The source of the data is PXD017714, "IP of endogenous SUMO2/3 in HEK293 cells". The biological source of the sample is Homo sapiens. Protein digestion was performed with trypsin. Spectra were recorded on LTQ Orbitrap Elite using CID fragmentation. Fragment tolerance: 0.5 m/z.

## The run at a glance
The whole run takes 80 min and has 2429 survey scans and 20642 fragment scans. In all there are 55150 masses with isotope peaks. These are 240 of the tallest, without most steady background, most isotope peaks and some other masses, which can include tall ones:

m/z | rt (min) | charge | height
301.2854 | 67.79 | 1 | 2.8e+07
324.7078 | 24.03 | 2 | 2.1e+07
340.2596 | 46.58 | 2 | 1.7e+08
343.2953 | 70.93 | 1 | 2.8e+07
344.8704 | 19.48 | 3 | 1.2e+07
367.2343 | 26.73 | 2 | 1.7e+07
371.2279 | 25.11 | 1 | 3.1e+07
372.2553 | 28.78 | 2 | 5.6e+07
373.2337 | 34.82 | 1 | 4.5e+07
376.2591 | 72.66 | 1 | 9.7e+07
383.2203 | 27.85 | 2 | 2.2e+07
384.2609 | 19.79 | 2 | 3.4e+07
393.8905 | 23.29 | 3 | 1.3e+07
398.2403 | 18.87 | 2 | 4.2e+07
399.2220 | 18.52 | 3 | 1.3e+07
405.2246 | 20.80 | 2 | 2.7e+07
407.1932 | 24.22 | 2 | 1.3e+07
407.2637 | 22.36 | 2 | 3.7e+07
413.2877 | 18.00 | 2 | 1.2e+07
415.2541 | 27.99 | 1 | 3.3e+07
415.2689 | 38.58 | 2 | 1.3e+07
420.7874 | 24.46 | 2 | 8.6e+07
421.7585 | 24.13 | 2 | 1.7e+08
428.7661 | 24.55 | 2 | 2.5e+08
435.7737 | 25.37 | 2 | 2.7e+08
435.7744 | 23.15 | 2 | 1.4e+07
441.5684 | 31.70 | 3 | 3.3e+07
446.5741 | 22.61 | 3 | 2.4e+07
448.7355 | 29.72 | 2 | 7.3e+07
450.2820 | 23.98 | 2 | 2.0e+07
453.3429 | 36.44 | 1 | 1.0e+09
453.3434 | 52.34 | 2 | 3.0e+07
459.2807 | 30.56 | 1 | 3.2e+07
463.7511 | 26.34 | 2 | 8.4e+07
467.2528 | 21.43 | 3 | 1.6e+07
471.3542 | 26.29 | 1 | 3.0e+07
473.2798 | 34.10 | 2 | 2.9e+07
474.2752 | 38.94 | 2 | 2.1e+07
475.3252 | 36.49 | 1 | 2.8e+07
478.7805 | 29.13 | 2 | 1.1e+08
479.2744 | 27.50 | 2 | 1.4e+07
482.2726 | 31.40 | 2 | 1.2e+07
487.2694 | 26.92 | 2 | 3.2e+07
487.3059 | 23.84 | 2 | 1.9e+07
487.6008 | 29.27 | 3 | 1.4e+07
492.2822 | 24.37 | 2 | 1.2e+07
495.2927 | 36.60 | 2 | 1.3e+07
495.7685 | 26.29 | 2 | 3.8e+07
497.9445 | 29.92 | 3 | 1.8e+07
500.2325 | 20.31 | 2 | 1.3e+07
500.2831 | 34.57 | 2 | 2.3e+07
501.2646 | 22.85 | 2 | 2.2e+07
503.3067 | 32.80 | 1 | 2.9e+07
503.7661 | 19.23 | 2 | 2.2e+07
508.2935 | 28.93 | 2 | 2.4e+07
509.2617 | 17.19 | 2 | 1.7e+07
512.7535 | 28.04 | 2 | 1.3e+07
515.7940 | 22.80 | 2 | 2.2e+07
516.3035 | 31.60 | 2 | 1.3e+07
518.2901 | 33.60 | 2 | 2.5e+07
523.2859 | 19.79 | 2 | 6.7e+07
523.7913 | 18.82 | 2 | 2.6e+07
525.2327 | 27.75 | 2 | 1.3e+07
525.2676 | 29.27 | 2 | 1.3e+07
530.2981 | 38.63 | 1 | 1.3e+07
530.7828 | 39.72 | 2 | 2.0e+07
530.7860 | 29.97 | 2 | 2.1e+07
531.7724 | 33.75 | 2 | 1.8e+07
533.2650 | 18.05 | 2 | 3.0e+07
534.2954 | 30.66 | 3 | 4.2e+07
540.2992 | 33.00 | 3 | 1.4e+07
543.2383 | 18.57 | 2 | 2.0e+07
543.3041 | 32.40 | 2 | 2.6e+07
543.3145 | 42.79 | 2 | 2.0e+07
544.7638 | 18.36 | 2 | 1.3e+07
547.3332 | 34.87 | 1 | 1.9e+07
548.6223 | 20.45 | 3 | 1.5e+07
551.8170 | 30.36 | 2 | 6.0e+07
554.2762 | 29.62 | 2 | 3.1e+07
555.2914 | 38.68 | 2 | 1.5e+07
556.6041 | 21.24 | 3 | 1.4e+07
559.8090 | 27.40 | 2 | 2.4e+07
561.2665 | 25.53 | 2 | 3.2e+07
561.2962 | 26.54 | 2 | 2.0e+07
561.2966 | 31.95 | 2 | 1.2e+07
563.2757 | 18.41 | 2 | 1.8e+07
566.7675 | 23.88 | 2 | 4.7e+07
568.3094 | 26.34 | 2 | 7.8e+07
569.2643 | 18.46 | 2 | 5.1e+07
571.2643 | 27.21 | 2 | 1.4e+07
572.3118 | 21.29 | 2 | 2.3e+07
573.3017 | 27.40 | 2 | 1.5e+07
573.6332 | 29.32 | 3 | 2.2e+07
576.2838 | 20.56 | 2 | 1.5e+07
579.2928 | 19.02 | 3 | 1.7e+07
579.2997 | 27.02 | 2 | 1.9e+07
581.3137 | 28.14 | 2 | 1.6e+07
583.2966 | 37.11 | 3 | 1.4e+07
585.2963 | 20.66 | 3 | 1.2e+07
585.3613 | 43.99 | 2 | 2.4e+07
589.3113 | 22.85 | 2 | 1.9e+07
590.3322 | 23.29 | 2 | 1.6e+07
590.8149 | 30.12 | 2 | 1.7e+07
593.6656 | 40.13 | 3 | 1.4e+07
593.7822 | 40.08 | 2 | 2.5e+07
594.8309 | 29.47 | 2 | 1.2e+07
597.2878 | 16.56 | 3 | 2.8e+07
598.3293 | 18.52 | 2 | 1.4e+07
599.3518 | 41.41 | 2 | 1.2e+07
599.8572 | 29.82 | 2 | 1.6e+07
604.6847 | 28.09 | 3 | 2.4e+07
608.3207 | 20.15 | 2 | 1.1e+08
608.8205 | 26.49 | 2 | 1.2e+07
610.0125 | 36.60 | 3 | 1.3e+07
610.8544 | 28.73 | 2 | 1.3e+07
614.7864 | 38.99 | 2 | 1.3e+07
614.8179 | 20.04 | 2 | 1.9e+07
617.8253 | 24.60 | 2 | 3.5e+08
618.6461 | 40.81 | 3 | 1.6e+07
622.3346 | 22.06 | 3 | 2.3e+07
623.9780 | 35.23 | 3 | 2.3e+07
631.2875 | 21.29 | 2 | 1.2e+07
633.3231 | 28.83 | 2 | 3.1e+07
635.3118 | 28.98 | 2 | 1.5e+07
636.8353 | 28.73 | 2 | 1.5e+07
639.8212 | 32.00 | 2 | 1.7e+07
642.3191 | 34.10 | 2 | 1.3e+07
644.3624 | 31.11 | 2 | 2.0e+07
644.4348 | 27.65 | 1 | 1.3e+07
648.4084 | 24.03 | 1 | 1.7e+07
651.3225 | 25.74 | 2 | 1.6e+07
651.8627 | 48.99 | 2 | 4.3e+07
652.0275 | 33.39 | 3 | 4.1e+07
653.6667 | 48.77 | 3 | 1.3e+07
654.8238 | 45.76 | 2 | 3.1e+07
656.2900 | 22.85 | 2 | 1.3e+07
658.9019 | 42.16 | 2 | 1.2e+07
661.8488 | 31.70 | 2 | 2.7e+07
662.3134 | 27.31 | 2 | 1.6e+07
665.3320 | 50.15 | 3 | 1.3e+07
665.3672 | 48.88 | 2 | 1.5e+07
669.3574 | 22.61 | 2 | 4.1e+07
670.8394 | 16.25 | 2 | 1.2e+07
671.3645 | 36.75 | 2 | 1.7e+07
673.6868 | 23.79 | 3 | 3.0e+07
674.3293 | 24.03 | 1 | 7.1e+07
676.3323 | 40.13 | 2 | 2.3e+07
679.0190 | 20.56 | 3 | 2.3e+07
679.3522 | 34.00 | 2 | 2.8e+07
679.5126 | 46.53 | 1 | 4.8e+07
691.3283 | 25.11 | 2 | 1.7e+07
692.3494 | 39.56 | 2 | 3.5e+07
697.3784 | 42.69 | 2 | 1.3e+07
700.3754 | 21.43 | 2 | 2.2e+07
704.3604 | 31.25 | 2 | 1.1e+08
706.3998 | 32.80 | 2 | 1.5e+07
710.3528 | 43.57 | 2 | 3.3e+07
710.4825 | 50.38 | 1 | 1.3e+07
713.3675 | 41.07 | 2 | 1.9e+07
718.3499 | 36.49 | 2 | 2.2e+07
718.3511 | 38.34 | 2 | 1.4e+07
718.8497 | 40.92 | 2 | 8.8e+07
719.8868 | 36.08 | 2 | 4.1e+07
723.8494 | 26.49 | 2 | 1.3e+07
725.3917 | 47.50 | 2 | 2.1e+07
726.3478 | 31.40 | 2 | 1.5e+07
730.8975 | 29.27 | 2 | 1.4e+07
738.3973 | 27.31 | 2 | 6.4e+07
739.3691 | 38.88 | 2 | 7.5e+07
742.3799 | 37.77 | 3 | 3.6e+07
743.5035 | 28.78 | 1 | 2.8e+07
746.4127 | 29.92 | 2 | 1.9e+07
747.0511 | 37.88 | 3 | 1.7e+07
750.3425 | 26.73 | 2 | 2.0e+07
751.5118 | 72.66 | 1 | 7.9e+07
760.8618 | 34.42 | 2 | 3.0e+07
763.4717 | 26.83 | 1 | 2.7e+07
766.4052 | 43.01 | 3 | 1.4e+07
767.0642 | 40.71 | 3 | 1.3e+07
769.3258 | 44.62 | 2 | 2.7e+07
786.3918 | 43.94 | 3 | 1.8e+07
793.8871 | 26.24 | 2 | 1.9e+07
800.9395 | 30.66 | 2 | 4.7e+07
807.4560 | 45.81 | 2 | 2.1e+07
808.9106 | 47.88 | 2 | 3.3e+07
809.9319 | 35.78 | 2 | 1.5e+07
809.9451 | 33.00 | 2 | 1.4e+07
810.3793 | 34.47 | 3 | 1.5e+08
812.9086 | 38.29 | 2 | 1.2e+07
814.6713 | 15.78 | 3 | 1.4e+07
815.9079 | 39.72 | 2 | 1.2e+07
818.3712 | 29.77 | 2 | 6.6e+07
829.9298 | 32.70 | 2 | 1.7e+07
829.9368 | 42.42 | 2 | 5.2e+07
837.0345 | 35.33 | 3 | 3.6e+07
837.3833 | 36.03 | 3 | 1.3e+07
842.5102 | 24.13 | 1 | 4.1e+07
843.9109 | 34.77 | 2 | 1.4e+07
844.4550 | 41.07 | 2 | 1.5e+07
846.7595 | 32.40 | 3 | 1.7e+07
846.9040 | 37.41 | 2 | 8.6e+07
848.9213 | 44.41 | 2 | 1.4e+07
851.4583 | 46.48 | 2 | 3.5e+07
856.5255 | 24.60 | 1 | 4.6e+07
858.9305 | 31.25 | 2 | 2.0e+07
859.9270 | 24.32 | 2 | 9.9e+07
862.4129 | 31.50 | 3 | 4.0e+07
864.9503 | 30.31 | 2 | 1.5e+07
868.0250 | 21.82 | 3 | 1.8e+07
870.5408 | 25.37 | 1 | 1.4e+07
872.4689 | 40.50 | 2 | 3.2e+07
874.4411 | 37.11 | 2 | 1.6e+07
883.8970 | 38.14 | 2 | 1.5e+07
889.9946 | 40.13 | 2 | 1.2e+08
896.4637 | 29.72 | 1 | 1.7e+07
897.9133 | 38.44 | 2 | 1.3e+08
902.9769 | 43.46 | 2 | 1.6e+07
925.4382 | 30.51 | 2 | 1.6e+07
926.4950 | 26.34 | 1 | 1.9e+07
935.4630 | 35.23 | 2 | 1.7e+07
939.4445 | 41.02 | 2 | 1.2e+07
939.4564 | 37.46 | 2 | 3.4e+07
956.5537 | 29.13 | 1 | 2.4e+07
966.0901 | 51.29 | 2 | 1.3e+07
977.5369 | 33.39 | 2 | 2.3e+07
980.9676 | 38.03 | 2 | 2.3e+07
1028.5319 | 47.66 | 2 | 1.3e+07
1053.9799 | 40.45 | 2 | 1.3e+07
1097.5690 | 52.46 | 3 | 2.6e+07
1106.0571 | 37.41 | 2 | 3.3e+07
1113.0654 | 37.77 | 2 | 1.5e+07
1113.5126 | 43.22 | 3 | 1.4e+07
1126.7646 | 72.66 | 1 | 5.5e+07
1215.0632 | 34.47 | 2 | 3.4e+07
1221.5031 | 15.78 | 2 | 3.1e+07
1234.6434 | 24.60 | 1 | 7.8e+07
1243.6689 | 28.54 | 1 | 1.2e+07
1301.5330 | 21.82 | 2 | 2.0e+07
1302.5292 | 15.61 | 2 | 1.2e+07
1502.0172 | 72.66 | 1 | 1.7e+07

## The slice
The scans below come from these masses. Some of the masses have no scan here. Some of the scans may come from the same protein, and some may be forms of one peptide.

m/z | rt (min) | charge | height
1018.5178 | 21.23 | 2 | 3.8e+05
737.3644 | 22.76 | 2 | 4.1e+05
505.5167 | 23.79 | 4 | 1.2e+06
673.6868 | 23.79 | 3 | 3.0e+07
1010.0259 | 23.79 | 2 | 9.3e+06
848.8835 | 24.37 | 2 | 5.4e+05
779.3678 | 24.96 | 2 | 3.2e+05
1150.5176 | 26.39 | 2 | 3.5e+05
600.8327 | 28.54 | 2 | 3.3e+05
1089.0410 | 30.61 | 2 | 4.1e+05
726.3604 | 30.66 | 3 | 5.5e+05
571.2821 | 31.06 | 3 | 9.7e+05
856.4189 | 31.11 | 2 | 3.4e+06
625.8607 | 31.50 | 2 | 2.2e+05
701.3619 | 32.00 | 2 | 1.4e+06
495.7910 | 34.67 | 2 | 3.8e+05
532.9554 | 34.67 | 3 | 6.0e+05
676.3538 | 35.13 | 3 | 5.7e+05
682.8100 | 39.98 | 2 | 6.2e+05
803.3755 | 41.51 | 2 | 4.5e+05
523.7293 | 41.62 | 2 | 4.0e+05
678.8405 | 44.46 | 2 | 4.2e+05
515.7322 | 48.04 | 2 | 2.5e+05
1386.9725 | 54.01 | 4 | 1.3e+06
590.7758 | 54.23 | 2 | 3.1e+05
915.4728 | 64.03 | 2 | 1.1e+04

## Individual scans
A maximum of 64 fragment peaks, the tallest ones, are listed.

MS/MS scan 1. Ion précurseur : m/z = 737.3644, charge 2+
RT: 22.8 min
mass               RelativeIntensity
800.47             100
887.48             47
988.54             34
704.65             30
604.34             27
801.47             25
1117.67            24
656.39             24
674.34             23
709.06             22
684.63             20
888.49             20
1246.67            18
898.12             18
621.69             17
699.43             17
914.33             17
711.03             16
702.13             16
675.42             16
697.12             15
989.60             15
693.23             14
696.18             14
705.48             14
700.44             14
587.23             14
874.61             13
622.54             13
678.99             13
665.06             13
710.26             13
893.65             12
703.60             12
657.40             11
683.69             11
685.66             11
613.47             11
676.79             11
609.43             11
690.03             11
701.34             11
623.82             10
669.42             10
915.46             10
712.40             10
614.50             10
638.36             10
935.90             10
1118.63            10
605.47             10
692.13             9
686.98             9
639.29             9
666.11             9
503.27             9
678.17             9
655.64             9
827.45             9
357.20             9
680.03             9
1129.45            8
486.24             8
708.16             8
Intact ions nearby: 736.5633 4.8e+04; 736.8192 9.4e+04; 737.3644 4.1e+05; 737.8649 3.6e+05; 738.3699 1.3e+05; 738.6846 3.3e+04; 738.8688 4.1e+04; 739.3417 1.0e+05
Assignments:
357.20	b3
486.24	b4
503.27	y4
587.23	b5
604.34	y5
605.47	y5 isotope
623.82	y11²⁺
656.39	b6-H2O
657.40	b6-H2O isotope
674.34	b6
800.47	y7
801.47	y7 isotope
887.48	y8
888.49	y8 isotope
988.54	y9
989.60	y9 isotope
1117.67	y10
1118.63	y10 isotope
1246.67	y11
Putative peptide: NLEETSPVTQAER
Assignment confidence: almost certain

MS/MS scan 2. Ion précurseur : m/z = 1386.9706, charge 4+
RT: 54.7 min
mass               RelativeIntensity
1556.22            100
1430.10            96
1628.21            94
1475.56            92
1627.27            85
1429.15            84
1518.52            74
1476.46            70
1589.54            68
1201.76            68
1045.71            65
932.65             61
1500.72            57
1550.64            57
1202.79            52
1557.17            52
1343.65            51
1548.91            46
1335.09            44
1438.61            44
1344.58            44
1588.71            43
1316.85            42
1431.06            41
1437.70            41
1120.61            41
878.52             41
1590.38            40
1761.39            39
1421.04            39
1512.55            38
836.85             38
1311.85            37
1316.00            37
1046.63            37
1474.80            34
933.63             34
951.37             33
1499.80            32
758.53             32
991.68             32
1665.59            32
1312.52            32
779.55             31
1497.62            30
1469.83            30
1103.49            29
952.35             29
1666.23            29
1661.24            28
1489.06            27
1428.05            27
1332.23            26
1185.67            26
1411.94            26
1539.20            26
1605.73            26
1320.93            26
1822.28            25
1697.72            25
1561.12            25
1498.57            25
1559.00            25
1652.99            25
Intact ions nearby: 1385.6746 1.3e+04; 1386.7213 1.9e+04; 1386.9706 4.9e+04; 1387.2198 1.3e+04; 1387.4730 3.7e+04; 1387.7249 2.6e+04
Assignments: none
Putative peptide: no confident match

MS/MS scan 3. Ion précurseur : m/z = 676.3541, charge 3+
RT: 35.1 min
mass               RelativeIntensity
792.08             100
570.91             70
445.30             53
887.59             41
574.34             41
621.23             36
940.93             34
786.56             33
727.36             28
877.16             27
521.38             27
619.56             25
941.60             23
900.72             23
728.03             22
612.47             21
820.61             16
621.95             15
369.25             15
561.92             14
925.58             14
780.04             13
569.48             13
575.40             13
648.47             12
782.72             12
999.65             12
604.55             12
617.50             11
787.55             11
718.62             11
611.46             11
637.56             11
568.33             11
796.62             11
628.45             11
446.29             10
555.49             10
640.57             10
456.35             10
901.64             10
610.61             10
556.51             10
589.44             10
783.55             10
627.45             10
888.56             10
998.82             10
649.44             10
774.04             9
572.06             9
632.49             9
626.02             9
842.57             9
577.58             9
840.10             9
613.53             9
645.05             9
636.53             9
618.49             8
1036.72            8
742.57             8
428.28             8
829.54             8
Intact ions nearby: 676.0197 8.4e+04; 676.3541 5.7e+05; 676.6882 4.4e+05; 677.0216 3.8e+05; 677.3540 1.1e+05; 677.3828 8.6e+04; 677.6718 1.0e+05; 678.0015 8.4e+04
Assignments:
445.30	y4
446.29	y4 isotope
521.38	b10²⁺
568.33	b5
570.91	b11²⁺
574.34	y5
575.40	y5 isotope
621.23	b12²⁺
727.36	b14²⁺
786.56	y7
787.55	y7 isotope
792.08	b15²⁺
820.61	b16²⁺
877.16	b17²⁺
887.59	y8
888.56	y8 isotope
940.93	b18²⁺
Putative peptide: GQRPESGEEAVTLVEGLQK
Assignment confidence: almost certain

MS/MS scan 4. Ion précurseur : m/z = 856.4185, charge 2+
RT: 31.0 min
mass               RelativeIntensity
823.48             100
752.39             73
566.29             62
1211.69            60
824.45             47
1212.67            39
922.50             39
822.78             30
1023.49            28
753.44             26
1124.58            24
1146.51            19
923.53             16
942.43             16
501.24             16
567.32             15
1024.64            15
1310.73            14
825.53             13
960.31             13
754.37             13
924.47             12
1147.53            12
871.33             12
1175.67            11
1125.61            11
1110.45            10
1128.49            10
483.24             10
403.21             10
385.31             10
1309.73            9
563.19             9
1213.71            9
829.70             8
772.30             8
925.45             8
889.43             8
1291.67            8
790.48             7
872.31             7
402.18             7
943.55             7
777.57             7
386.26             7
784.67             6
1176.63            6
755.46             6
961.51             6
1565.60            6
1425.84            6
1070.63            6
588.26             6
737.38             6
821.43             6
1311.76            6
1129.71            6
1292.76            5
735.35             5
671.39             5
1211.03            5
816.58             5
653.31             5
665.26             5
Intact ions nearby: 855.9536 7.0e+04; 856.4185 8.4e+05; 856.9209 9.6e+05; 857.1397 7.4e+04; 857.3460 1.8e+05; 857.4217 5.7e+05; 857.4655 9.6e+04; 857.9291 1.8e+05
Assignments:
402.18	b4
403.21	y3
483.24	b5-H2O
501.24	b5
566.29	y4
567.32	y4 isotope
588.26	b6
671.39	b7-H2O
735.35	y5-NH3
752.39	y5
753.44	y5 isotope
772.30	b8-H2O
777.57	y13²⁺
790.48	b8
823.48	y6
824.45	y6 isotope
871.33	b9-H2O
889.43	b9
922.50	y7
923.53	y7 isotope
942.43	b10-H2O
1023.49	y8
1024.64	y8 isotope
1124.58	y9
1125.61	y9 isotope
1128.49	b11-H2O
1146.51	b11
1147.53	b11 isotope
1211.69	y10
1212.67	y10 isotope
1291.67	b12-H2O
1309.73	b12
1310.73	y11
1311.76	y11 isotope
1425.84	y12
1565.60	b14
Putative peptide: ASQDVSTTVAWYQQK
Assignment confidence: almost certain

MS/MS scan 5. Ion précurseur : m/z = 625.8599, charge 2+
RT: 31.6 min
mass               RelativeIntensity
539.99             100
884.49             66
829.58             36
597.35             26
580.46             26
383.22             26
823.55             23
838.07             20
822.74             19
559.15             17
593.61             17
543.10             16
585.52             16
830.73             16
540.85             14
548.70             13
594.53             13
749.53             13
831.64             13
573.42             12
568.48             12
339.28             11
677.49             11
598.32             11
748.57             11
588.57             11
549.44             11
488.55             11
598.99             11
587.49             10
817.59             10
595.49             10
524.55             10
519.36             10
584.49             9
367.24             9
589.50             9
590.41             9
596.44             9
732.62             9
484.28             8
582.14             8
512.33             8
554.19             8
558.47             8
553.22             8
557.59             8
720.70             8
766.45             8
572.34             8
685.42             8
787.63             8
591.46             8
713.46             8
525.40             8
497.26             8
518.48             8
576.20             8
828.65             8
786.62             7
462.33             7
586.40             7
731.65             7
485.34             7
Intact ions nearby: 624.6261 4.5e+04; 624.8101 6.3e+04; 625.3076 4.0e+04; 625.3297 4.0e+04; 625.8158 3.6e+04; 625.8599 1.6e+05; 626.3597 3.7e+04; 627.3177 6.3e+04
Assignments:
339.28	a4
367.24	b4
539.99	y10-H2O²⁺
787.63	y7
884.49	y8
Putative peptide: GPIVPLNVADQK
Assignment confidence: less likely

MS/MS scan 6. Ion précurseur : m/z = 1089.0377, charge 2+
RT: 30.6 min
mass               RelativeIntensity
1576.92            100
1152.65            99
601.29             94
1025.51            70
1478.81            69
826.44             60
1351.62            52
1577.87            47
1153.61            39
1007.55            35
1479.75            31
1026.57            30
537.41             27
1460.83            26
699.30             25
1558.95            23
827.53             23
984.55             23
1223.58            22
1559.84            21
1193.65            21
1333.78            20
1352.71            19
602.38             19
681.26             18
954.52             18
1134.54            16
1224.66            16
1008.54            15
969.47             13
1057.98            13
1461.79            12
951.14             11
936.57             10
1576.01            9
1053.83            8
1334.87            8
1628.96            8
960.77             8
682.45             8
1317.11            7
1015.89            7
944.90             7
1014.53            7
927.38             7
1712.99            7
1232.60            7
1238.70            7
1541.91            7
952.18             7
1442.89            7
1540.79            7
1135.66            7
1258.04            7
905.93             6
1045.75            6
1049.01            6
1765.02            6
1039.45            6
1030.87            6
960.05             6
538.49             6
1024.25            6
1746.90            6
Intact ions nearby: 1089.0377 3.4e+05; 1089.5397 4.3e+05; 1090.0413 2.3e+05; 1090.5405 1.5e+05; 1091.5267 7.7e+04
Assignments:
601.29	y6
602.38	y6 isotope
681.26	b9-H2O
699.30	b9
826.44	y9
827.53	y9 isotope
927.38	y10
936.57	b12-H2O
954.52	b12
984.55	y11
1007.55	b13-H2O
1025.51	b13
1026.57	b13 isotope
1134.54	y13-H2O
1135.66	y13-H2O isotope
1152.65	y13
1153.61	y13 isotope
1193.65	b15
1223.58	y14
1224.66	y14 isotope
1232.60	b16-H2O
1333.78	b17-H2O
1334.87	b17-H2O isotope
1351.62	b17
1352.71	b17 isotope
1460.83	y17-H2O
1461.79	y17-H2O isotope
1478.81	y17
1479.75	y17 isotope
1576.92	b20
1577.87	b20 isotope
1746.90	y20-H2O
1765.02	y20
Putative peptide: GAAAAATGQPGTAPAGTPGAPPLAGM(+15.99)
Assignment confidence: highly likely

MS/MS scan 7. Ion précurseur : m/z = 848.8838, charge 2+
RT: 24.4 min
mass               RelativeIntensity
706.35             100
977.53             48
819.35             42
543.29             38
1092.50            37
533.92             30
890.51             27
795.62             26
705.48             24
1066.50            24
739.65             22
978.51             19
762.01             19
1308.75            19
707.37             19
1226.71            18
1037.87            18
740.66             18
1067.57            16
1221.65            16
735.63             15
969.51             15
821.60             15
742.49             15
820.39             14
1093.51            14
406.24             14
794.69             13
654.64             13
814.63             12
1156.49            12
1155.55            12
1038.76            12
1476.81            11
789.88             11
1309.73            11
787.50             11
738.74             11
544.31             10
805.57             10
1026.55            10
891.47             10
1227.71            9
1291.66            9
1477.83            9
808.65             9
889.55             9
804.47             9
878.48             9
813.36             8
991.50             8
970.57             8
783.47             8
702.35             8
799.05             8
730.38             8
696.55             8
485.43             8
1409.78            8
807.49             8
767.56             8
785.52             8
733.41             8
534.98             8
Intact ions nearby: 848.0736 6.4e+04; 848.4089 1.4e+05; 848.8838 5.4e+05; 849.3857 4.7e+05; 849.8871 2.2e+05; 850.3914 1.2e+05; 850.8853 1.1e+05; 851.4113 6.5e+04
Assignments:
406.24	y3
543.29	y4
544.31	y4 isotope
702.35	b7-H2O
705.48	y12²⁺
706.35	y5
707.37	y5 isotope
762.01	y13²⁺ or b14²⁺
805.57	y14²⁺
807.49	b8
819.35	y6
820.39	y6 isotope
878.48	b9
890.51	y7
891.47	y7 isotope
977.53	y8
978.51	y8 isotope
991.50	b10
1092.50	y9
1093.51	y9 isotope
1221.65	y10
1291.66	b12
1308.75	y11
1309.73	y11 isotope
1409.78	y12
Putative peptide: SSLTSEDSAIYHC(+57.02)AR
Assignment confidence: almost certain

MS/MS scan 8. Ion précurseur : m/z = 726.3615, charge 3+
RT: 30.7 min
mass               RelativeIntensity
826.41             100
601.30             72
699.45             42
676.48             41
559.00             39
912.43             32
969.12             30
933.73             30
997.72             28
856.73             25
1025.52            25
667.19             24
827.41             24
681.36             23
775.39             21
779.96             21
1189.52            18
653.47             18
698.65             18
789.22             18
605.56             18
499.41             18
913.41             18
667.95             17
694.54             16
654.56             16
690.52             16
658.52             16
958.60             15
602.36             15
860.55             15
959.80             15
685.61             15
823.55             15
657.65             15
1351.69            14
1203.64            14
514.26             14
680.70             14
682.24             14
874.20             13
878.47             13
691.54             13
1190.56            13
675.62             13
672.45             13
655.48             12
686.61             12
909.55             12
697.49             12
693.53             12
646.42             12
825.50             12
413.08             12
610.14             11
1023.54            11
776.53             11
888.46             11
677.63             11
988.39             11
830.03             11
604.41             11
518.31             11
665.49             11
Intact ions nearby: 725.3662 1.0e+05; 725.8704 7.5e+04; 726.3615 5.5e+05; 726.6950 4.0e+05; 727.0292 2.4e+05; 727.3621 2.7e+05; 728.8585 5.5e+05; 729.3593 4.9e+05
The same neutral mass as scan 6, in a different charge state and at about the same time. The peaks in common include that scan's b9, b13, b17, y6 and y9.
Assignments:
413.08	b6
514.26	b7
601.30	y6
602.36	y6 isotope
672.45	y7
676.48	b17²⁺
681.36	b9-H2O
682.24	b9-H2O isotope
699.45	b9
789.22	b20²⁺
826.41	y9
827.41	y9 isotope
969.12	b24-H2O²⁺
1025.52	b13
1351.69	b17
Putative peptide: GAAAAATGQPGTAPAGTPGAPPLAGM(+15.99)
Assignment confidence: highly likely

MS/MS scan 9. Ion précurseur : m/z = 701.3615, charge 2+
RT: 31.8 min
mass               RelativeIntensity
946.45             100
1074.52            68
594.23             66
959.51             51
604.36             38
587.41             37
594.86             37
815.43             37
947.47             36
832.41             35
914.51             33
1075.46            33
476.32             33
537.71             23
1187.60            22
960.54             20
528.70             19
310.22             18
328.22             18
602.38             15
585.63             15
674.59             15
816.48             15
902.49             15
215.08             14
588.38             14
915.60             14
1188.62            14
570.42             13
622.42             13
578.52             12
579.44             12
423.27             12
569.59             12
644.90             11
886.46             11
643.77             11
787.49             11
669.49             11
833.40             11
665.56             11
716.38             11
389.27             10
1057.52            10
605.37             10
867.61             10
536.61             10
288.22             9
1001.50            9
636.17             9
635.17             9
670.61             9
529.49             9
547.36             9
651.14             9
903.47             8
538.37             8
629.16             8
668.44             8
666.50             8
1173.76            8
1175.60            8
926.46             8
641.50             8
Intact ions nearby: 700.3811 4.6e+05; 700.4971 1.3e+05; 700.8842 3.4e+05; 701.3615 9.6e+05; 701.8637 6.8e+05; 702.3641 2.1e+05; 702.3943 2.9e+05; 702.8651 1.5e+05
Assignments:
215.08	b2
423.27	y4-NH3
570.42	y5-NH3
587.41	y5
588.38	y5 isotope
594.23	y11²⁺
644.90	y12²⁺
815.43	b8
816.48	b8 isotope
1187.60	y11
1188.62	y11 isotope
Putative peptide: LTNQAGETFAPPR
Assignment confidence: about even
Other contenders: RGLDSSGPRYHR picked at isotope +1, less likely
More than one sequence is compatible with the scan.

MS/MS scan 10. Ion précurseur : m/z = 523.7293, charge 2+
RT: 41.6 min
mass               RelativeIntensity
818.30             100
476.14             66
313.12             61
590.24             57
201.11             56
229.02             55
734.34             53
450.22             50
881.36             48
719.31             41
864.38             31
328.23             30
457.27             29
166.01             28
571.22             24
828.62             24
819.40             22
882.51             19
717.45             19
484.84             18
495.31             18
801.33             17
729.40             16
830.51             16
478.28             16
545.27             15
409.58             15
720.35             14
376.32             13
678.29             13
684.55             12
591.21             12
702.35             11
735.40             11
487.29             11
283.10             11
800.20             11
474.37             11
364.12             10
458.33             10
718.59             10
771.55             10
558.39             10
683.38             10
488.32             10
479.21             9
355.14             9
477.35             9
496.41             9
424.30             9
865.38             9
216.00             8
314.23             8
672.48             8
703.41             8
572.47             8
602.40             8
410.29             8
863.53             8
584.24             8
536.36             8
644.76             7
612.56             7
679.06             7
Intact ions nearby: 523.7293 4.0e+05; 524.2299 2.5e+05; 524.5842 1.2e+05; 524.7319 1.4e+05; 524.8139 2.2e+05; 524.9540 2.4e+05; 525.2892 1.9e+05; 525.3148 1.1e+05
Assignments:
166.01	y1
201.11	a2
229.02	b2
313.12	y2
328.23	b3
457.27	b4
458.33	b4 isotope
476.14	y3
571.22	b5
590.24	y4
591.21	y4 isotope
719.31	y5
720.35	y5 isotope
734.34	b6
735.40	b6 isotope
801.33	y6-NH3
818.30	y6
819.40	y6 isotope
863.53	b7-H2O
864.38	b7-NH3
865.38	b7-NH3 isotope
881.36	b7
882.51	b7 isotope
Putative peptide: DIVENYFM(+15.99)
Assignment confidence: almost certain

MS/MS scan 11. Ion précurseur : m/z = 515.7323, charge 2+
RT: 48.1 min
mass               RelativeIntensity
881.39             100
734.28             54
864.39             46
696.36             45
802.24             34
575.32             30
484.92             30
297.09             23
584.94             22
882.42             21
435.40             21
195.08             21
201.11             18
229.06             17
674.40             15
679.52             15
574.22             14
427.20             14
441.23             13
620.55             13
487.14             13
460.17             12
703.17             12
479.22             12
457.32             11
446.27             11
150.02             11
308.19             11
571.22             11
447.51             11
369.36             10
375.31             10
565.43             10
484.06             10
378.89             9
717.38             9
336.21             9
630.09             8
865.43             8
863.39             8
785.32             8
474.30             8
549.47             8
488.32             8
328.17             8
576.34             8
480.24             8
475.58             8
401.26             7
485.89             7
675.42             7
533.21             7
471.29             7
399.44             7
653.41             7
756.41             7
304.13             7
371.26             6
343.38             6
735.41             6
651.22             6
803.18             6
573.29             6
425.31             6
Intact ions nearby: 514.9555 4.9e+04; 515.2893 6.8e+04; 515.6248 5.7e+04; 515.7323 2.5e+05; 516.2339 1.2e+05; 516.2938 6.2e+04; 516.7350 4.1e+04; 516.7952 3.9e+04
Relative to scan 10, this peptide measures about 15.99 Da lighter. Shared peaks include scan 10's b2, b3, b4, b5, b6 and b7. Moved by the same mass: scan 10's y1 to 150.02, y2 to 297.09, y3 to 460.17, y4 to 574.22, y5 to 703.17.
Assignments:
150.02	y1
201.11	a2
229.06	b2
297.09	y2
328.17	b3
457.32	b4
460.17	y3
571.22	b5
574.22	y4
703.17	y5
734.28	b6
735.41	b6 isotope
785.32	y6-NH3
802.24	y6
803.18	y6 isotope
863.39	b7-H2O
864.39	b7-NH3
865.43	b7-NH3 isotope
881.39	b7
882.42	b7 isotope
Putative peptide: DIVENYFM
Assignment confidence: almost certain

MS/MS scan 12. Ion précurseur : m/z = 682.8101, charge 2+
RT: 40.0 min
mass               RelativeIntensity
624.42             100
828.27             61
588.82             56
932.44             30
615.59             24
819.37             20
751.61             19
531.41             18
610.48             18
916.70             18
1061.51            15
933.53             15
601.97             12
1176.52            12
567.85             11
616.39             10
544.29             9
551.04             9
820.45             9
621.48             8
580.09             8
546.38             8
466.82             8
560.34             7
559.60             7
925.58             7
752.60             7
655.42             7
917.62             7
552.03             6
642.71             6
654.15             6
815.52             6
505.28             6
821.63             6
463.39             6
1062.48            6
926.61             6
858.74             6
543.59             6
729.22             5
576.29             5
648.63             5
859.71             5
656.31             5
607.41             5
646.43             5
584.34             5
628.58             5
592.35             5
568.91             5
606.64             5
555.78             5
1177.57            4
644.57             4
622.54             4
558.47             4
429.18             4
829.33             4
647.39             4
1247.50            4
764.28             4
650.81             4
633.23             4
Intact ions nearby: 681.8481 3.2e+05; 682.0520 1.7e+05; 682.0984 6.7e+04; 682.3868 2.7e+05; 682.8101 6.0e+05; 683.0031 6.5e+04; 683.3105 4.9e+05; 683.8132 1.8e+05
Assignments:
531.41	b8²⁺
544.29	b4
546.38	y5
588.82	b9²⁺
624.42	b10²⁺
819.37	b6
820.45	b6 isotope
932.44	b7
933.53	b7 isotope
1061.51	b8
1062.48	b8 isotope
1176.52	b9
1177.57	b9 isotope
1247.50	b10
Putative peptide: DHQYQFLEDAV
Assignment confidence: almost certain

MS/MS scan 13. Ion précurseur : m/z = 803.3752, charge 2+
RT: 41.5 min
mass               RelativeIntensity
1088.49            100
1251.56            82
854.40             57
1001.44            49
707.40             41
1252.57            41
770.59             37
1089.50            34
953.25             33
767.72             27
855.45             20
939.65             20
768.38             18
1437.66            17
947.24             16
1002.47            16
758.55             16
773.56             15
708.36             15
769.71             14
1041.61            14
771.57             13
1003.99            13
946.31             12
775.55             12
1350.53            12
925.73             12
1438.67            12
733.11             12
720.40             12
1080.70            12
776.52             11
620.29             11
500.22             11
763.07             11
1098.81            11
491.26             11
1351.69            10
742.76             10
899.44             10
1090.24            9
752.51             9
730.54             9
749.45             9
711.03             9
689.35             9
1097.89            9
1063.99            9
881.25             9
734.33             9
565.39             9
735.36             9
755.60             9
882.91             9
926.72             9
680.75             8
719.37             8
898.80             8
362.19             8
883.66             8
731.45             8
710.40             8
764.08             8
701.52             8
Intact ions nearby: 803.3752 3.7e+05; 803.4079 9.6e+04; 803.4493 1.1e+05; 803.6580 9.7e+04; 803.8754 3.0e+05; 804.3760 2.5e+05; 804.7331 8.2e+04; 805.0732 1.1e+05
Assignments:
362.19	y4
491.26	y5
500.22	b5-H2O
620.29	y6
689.35	y7-H2O
707.40	y7
708.36	y7 isotope
710.40	y13-H2O²⁺
719.37	y13²⁺
752.51	b7
854.40	y8
855.45	y8 isotope
899.44	b8
1001.44	y9
1002.47	y9 isotope
1088.49	y10
1089.50	y10 isotope
1251.56	y11
1252.57	y11 isotope
1350.53	y12
1351.69	y12 isotope
1437.66	y13
1438.67	y13 isotope
Putative peptide: APSVYSFFSEEGTGK
Assignment confidence: almost certain

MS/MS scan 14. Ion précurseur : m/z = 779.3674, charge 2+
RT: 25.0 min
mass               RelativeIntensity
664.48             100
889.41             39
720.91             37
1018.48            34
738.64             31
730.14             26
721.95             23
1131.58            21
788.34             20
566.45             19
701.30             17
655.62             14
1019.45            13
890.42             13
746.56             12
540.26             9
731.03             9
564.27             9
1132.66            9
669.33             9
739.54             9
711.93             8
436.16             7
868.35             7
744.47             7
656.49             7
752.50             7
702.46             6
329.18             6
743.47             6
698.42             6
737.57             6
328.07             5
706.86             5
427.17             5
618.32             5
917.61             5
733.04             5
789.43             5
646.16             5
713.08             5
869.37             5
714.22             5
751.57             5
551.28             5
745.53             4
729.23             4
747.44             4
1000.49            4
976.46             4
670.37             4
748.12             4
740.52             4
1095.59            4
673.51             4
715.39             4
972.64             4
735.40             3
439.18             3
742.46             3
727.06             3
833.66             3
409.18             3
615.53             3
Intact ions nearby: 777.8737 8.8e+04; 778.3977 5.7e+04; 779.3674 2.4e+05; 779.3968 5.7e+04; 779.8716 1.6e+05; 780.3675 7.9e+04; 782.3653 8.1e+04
Assignments:
328.07	b3
409.18	b4-H2O
427.17	b4
540.26	b5
564.27	y4
566.45	y9²⁺
664.48	y11²⁺
669.33	b6
670.37	b6 isotope
701.30	y5
702.46	y5 isotope
788.34	y6
789.43	y6 isotope
889.41	y7
890.42	y7 isotope
976.46	b9-H2O
1000.49	y8-H2O
1018.48	y8
1019.45	y8 isotope
1131.58	y9
1132.66	y9 isotope
Putative peptide: DDPVLETSHQNFR
Assignment confidence: almost certain

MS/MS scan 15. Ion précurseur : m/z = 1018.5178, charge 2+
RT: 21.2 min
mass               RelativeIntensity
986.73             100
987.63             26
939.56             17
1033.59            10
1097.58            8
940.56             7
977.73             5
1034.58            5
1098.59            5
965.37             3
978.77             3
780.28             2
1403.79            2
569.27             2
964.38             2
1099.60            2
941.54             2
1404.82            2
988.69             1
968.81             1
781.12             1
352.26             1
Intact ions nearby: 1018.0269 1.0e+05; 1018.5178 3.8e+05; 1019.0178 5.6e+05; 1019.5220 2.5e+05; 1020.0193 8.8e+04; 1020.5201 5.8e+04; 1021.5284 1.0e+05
Assignments:
352.26	y3-NH3
939.56	b9
940.56	b9 isotope
1097.58	y11
1098.59	y11 isotope
Putative peptide: IVAERPGTN(+0.98)STGPAPM(+15.99)APPR
Assignment confidence: about even

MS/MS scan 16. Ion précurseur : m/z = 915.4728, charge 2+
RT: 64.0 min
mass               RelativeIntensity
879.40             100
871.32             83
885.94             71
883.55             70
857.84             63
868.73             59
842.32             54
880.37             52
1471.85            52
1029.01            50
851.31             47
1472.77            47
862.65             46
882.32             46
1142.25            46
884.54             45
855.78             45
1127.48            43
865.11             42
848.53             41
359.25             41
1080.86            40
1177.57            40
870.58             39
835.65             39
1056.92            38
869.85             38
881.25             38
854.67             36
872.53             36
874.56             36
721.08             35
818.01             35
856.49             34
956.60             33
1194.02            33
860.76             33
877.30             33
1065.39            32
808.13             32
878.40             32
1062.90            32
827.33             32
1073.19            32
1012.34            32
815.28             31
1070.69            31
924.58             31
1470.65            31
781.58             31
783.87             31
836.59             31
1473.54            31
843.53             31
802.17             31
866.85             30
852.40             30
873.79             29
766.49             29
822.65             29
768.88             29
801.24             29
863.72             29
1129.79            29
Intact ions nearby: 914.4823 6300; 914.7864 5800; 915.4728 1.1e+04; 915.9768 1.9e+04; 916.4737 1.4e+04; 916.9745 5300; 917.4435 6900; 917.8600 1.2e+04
Assignments:
359.25	b3
801.24	y14²⁺
1471.85	y13
1472.77	y13 isotope
Putative peptide: QTEVKSEEGPGWTILR
Assignment confidence: highly likely

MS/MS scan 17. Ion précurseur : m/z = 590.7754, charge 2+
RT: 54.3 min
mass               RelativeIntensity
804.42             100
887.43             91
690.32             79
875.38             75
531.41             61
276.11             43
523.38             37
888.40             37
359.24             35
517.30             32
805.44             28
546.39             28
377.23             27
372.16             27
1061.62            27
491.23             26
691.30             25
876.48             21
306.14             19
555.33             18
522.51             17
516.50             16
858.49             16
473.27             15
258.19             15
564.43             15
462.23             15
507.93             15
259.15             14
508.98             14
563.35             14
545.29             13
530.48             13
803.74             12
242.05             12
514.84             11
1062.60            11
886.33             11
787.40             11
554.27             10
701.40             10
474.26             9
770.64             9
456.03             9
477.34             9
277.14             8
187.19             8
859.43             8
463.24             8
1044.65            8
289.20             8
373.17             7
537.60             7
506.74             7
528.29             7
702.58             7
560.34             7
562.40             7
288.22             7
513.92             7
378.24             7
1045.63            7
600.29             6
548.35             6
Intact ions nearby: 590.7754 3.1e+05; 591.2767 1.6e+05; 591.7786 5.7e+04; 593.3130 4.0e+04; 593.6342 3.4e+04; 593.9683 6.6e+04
Assignments:
258.19	b2-H2O
276.11	b2
288.22	y2-H2O
306.14	y2
377.23	y3
378.24	y3 isotope
462.23	b3
491.23	y4
560.34	b4-NH3
690.32	b5
691.30	b5 isotope
787.40	b6-NH3
804.42	b6
805.44	b6 isotope
875.38	b7
876.48	b7 isotope
1061.62	b8
1062.60	b8 isotope
Putative peptide: FQWDLNAWT
Assignment confidence: almost certain

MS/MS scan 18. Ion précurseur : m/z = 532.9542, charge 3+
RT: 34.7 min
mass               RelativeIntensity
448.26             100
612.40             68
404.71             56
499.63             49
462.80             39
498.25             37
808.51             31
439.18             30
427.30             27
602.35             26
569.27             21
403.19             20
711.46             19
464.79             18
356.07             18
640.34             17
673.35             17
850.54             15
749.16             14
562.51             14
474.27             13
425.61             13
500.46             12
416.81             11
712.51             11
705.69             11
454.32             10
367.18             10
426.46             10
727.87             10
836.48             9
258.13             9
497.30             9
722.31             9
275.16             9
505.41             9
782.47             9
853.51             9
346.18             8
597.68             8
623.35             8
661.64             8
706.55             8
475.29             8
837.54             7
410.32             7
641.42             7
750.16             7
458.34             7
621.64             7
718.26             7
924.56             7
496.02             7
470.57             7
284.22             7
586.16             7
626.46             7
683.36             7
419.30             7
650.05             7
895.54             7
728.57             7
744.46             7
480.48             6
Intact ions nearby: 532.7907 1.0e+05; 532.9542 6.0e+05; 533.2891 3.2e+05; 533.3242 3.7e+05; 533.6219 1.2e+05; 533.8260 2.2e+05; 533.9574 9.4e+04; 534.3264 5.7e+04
Assignments:
258.13	y3-NH3
275.16	y3
346.18	y4
403.19	y5
427.30	b6 or b12²⁺
462.80	b13²⁺
474.27	y6
498.25	b7 or b14²⁺
562.51	b16²⁺
569.27	b8
602.35	y8
626.46	b18²⁺
640.34	b9
641.42	b9 isotope
673.35	y9
711.46	b10
712.51	b10 isotope
727.87	y20²⁺
744.46	y10
782.47	b11
853.51	b12
924.56	b13
Putative peptide: AAAAAAAAAAAAAAAGAGAGAK
Assignment confidence: almost certain

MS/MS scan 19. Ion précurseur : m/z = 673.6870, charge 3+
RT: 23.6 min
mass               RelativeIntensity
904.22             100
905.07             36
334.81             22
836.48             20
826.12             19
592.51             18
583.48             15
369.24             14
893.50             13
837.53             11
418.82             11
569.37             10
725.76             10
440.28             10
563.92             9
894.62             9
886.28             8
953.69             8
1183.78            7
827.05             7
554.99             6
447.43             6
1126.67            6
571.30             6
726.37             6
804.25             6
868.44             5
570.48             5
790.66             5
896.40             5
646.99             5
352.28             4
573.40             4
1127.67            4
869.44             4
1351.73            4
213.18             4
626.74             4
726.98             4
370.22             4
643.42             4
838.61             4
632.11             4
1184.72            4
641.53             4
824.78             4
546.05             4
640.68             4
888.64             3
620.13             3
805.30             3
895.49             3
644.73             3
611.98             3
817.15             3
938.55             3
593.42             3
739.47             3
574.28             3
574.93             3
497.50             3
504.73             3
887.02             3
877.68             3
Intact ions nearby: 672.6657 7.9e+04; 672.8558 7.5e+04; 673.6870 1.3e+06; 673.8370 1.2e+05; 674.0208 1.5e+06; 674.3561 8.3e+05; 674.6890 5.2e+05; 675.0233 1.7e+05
Assignments:
213.18	b2
334.81	y6²⁺
352.28	y3-NH3
369.24	y3
418.82	y8²⁺
440.28	y4
563.92	b11²⁺
569.37	b5
570.48	b5 isotope
571.30	y5
583.48	b12-H2O²⁺
592.51	b12²⁺
725.76	y15²⁺
739.47	y7
790.66	b16²⁺
826.12	b17²⁺
836.48	y8
837.53	y8 isotope
868.44	y17²⁺
893.50	y9
894.62	y9 isotope
904.22	y18²⁺
938.55	b9
953.69	y19²⁺
1126.67	b11
1127.67	b11 isotope
1183.78	b12
1184.72	b12 isotope
1351.73	b14
Putative peptide: IVAERPGTNSTGPAPMAPPR
Assignment confidence: almost certain

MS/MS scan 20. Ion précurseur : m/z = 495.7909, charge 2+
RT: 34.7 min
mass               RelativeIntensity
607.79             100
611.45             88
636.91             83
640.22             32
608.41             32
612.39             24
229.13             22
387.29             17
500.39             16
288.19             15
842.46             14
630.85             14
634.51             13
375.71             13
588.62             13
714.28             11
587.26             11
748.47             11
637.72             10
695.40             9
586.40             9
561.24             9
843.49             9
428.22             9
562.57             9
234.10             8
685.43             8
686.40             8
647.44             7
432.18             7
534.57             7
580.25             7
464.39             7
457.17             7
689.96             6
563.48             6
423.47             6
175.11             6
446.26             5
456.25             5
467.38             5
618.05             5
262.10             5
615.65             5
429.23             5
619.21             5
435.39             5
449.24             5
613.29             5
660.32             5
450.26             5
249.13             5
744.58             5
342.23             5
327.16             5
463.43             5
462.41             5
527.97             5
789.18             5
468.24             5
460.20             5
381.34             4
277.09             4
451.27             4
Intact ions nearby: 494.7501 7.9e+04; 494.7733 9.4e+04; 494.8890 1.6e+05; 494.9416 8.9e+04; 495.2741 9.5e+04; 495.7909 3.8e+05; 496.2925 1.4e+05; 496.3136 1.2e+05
Assignments:
175.11	y1
288.19	y2
327.16	b3-NH3
387.29	y3
500.39	y4
586.40	b5-H2O
587.26	b5-NH3
647.44	y5
685.43	b6-H2O
748.47	y6
Putative peptide: QNTFLVLR
Assignment confidence: highly likely

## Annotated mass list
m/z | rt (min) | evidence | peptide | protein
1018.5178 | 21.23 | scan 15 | IVAERPGTN(+0.98)STGPAPM(+15.99)APPR (uncertain) | TRIM28, if the peptide is right
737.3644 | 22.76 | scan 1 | NLEETSPVTQAER | ZNF202
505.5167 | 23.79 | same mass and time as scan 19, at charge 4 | IVAERPGTNSTGPAPMAPPR | TRIM28
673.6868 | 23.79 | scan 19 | IVAERPGTNSTGPAPMAPPR | TRIM28
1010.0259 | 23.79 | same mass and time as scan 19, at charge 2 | IVAERPGTNSTGPAPMAPPR | TRIM28
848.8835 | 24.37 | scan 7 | SSLTSEDSAIYHC(+57.02)AR | -
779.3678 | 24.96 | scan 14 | DDPVLETSHQNFR | ZNF202
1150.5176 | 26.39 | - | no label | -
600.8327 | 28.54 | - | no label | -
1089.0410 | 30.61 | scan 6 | GAAAAATGQPGTAPAGTPGAPPLAGM(+15.99) | TRIM28
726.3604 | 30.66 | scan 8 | GAAAAATGQPGTAPAGTPGAPPLAGM(+15.99) | TRIM28
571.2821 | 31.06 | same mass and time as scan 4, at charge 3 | ASQDVSTTVAWYQQK | -
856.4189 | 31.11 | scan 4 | ASQDVSTTVAWYQQK | -
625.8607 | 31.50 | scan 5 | GPIVPLNVADQK (only a guess) | SLC12A2, if the peptide is right
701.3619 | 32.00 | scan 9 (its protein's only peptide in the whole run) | LTNQAGETFAPPR (uncertain) | TBX18, if the peptide is right (rests on one peptide)
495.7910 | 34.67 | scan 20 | QNTFLVLR | -
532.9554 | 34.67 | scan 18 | AAAAAAAAAAAAAAAGAGAGAK | SLC12A2
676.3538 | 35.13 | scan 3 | GQRPESGEEAVTLVEGLQK | ZNF202
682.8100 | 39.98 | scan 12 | DHQYQFLEDAV | TRIM28
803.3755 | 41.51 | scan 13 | APSVYSFFSEEGTGK | ZNF106
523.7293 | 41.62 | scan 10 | DIVENYFM(+15.99) | TRIM28
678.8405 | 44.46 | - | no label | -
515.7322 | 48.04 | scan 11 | DIVENYFM | TRIM28
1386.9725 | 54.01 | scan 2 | no label | -
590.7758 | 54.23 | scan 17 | FQWDLNAWT | TRIM28
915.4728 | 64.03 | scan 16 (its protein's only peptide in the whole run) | QTEVKSEEGPGWTILR | RRP15 (rests on one peptide)

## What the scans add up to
- Scans 1, 3 and 14: 3 peptides of Zinc finger protein 202 (ZNF202, O95125). These scans cover residues 38-50, 108-126 and 461-473 of its 648 residues.
- Scans 6, 8, 10, 11, 12, 17 and 19: 5 peptides of Transcription intermediary factor 1-beta (TRIM28, Q13263). These scans cover residues 128-135, 239-249, 391-399, 408-427 and 525-550 of its 835 residues. Scan 15 may belong here too.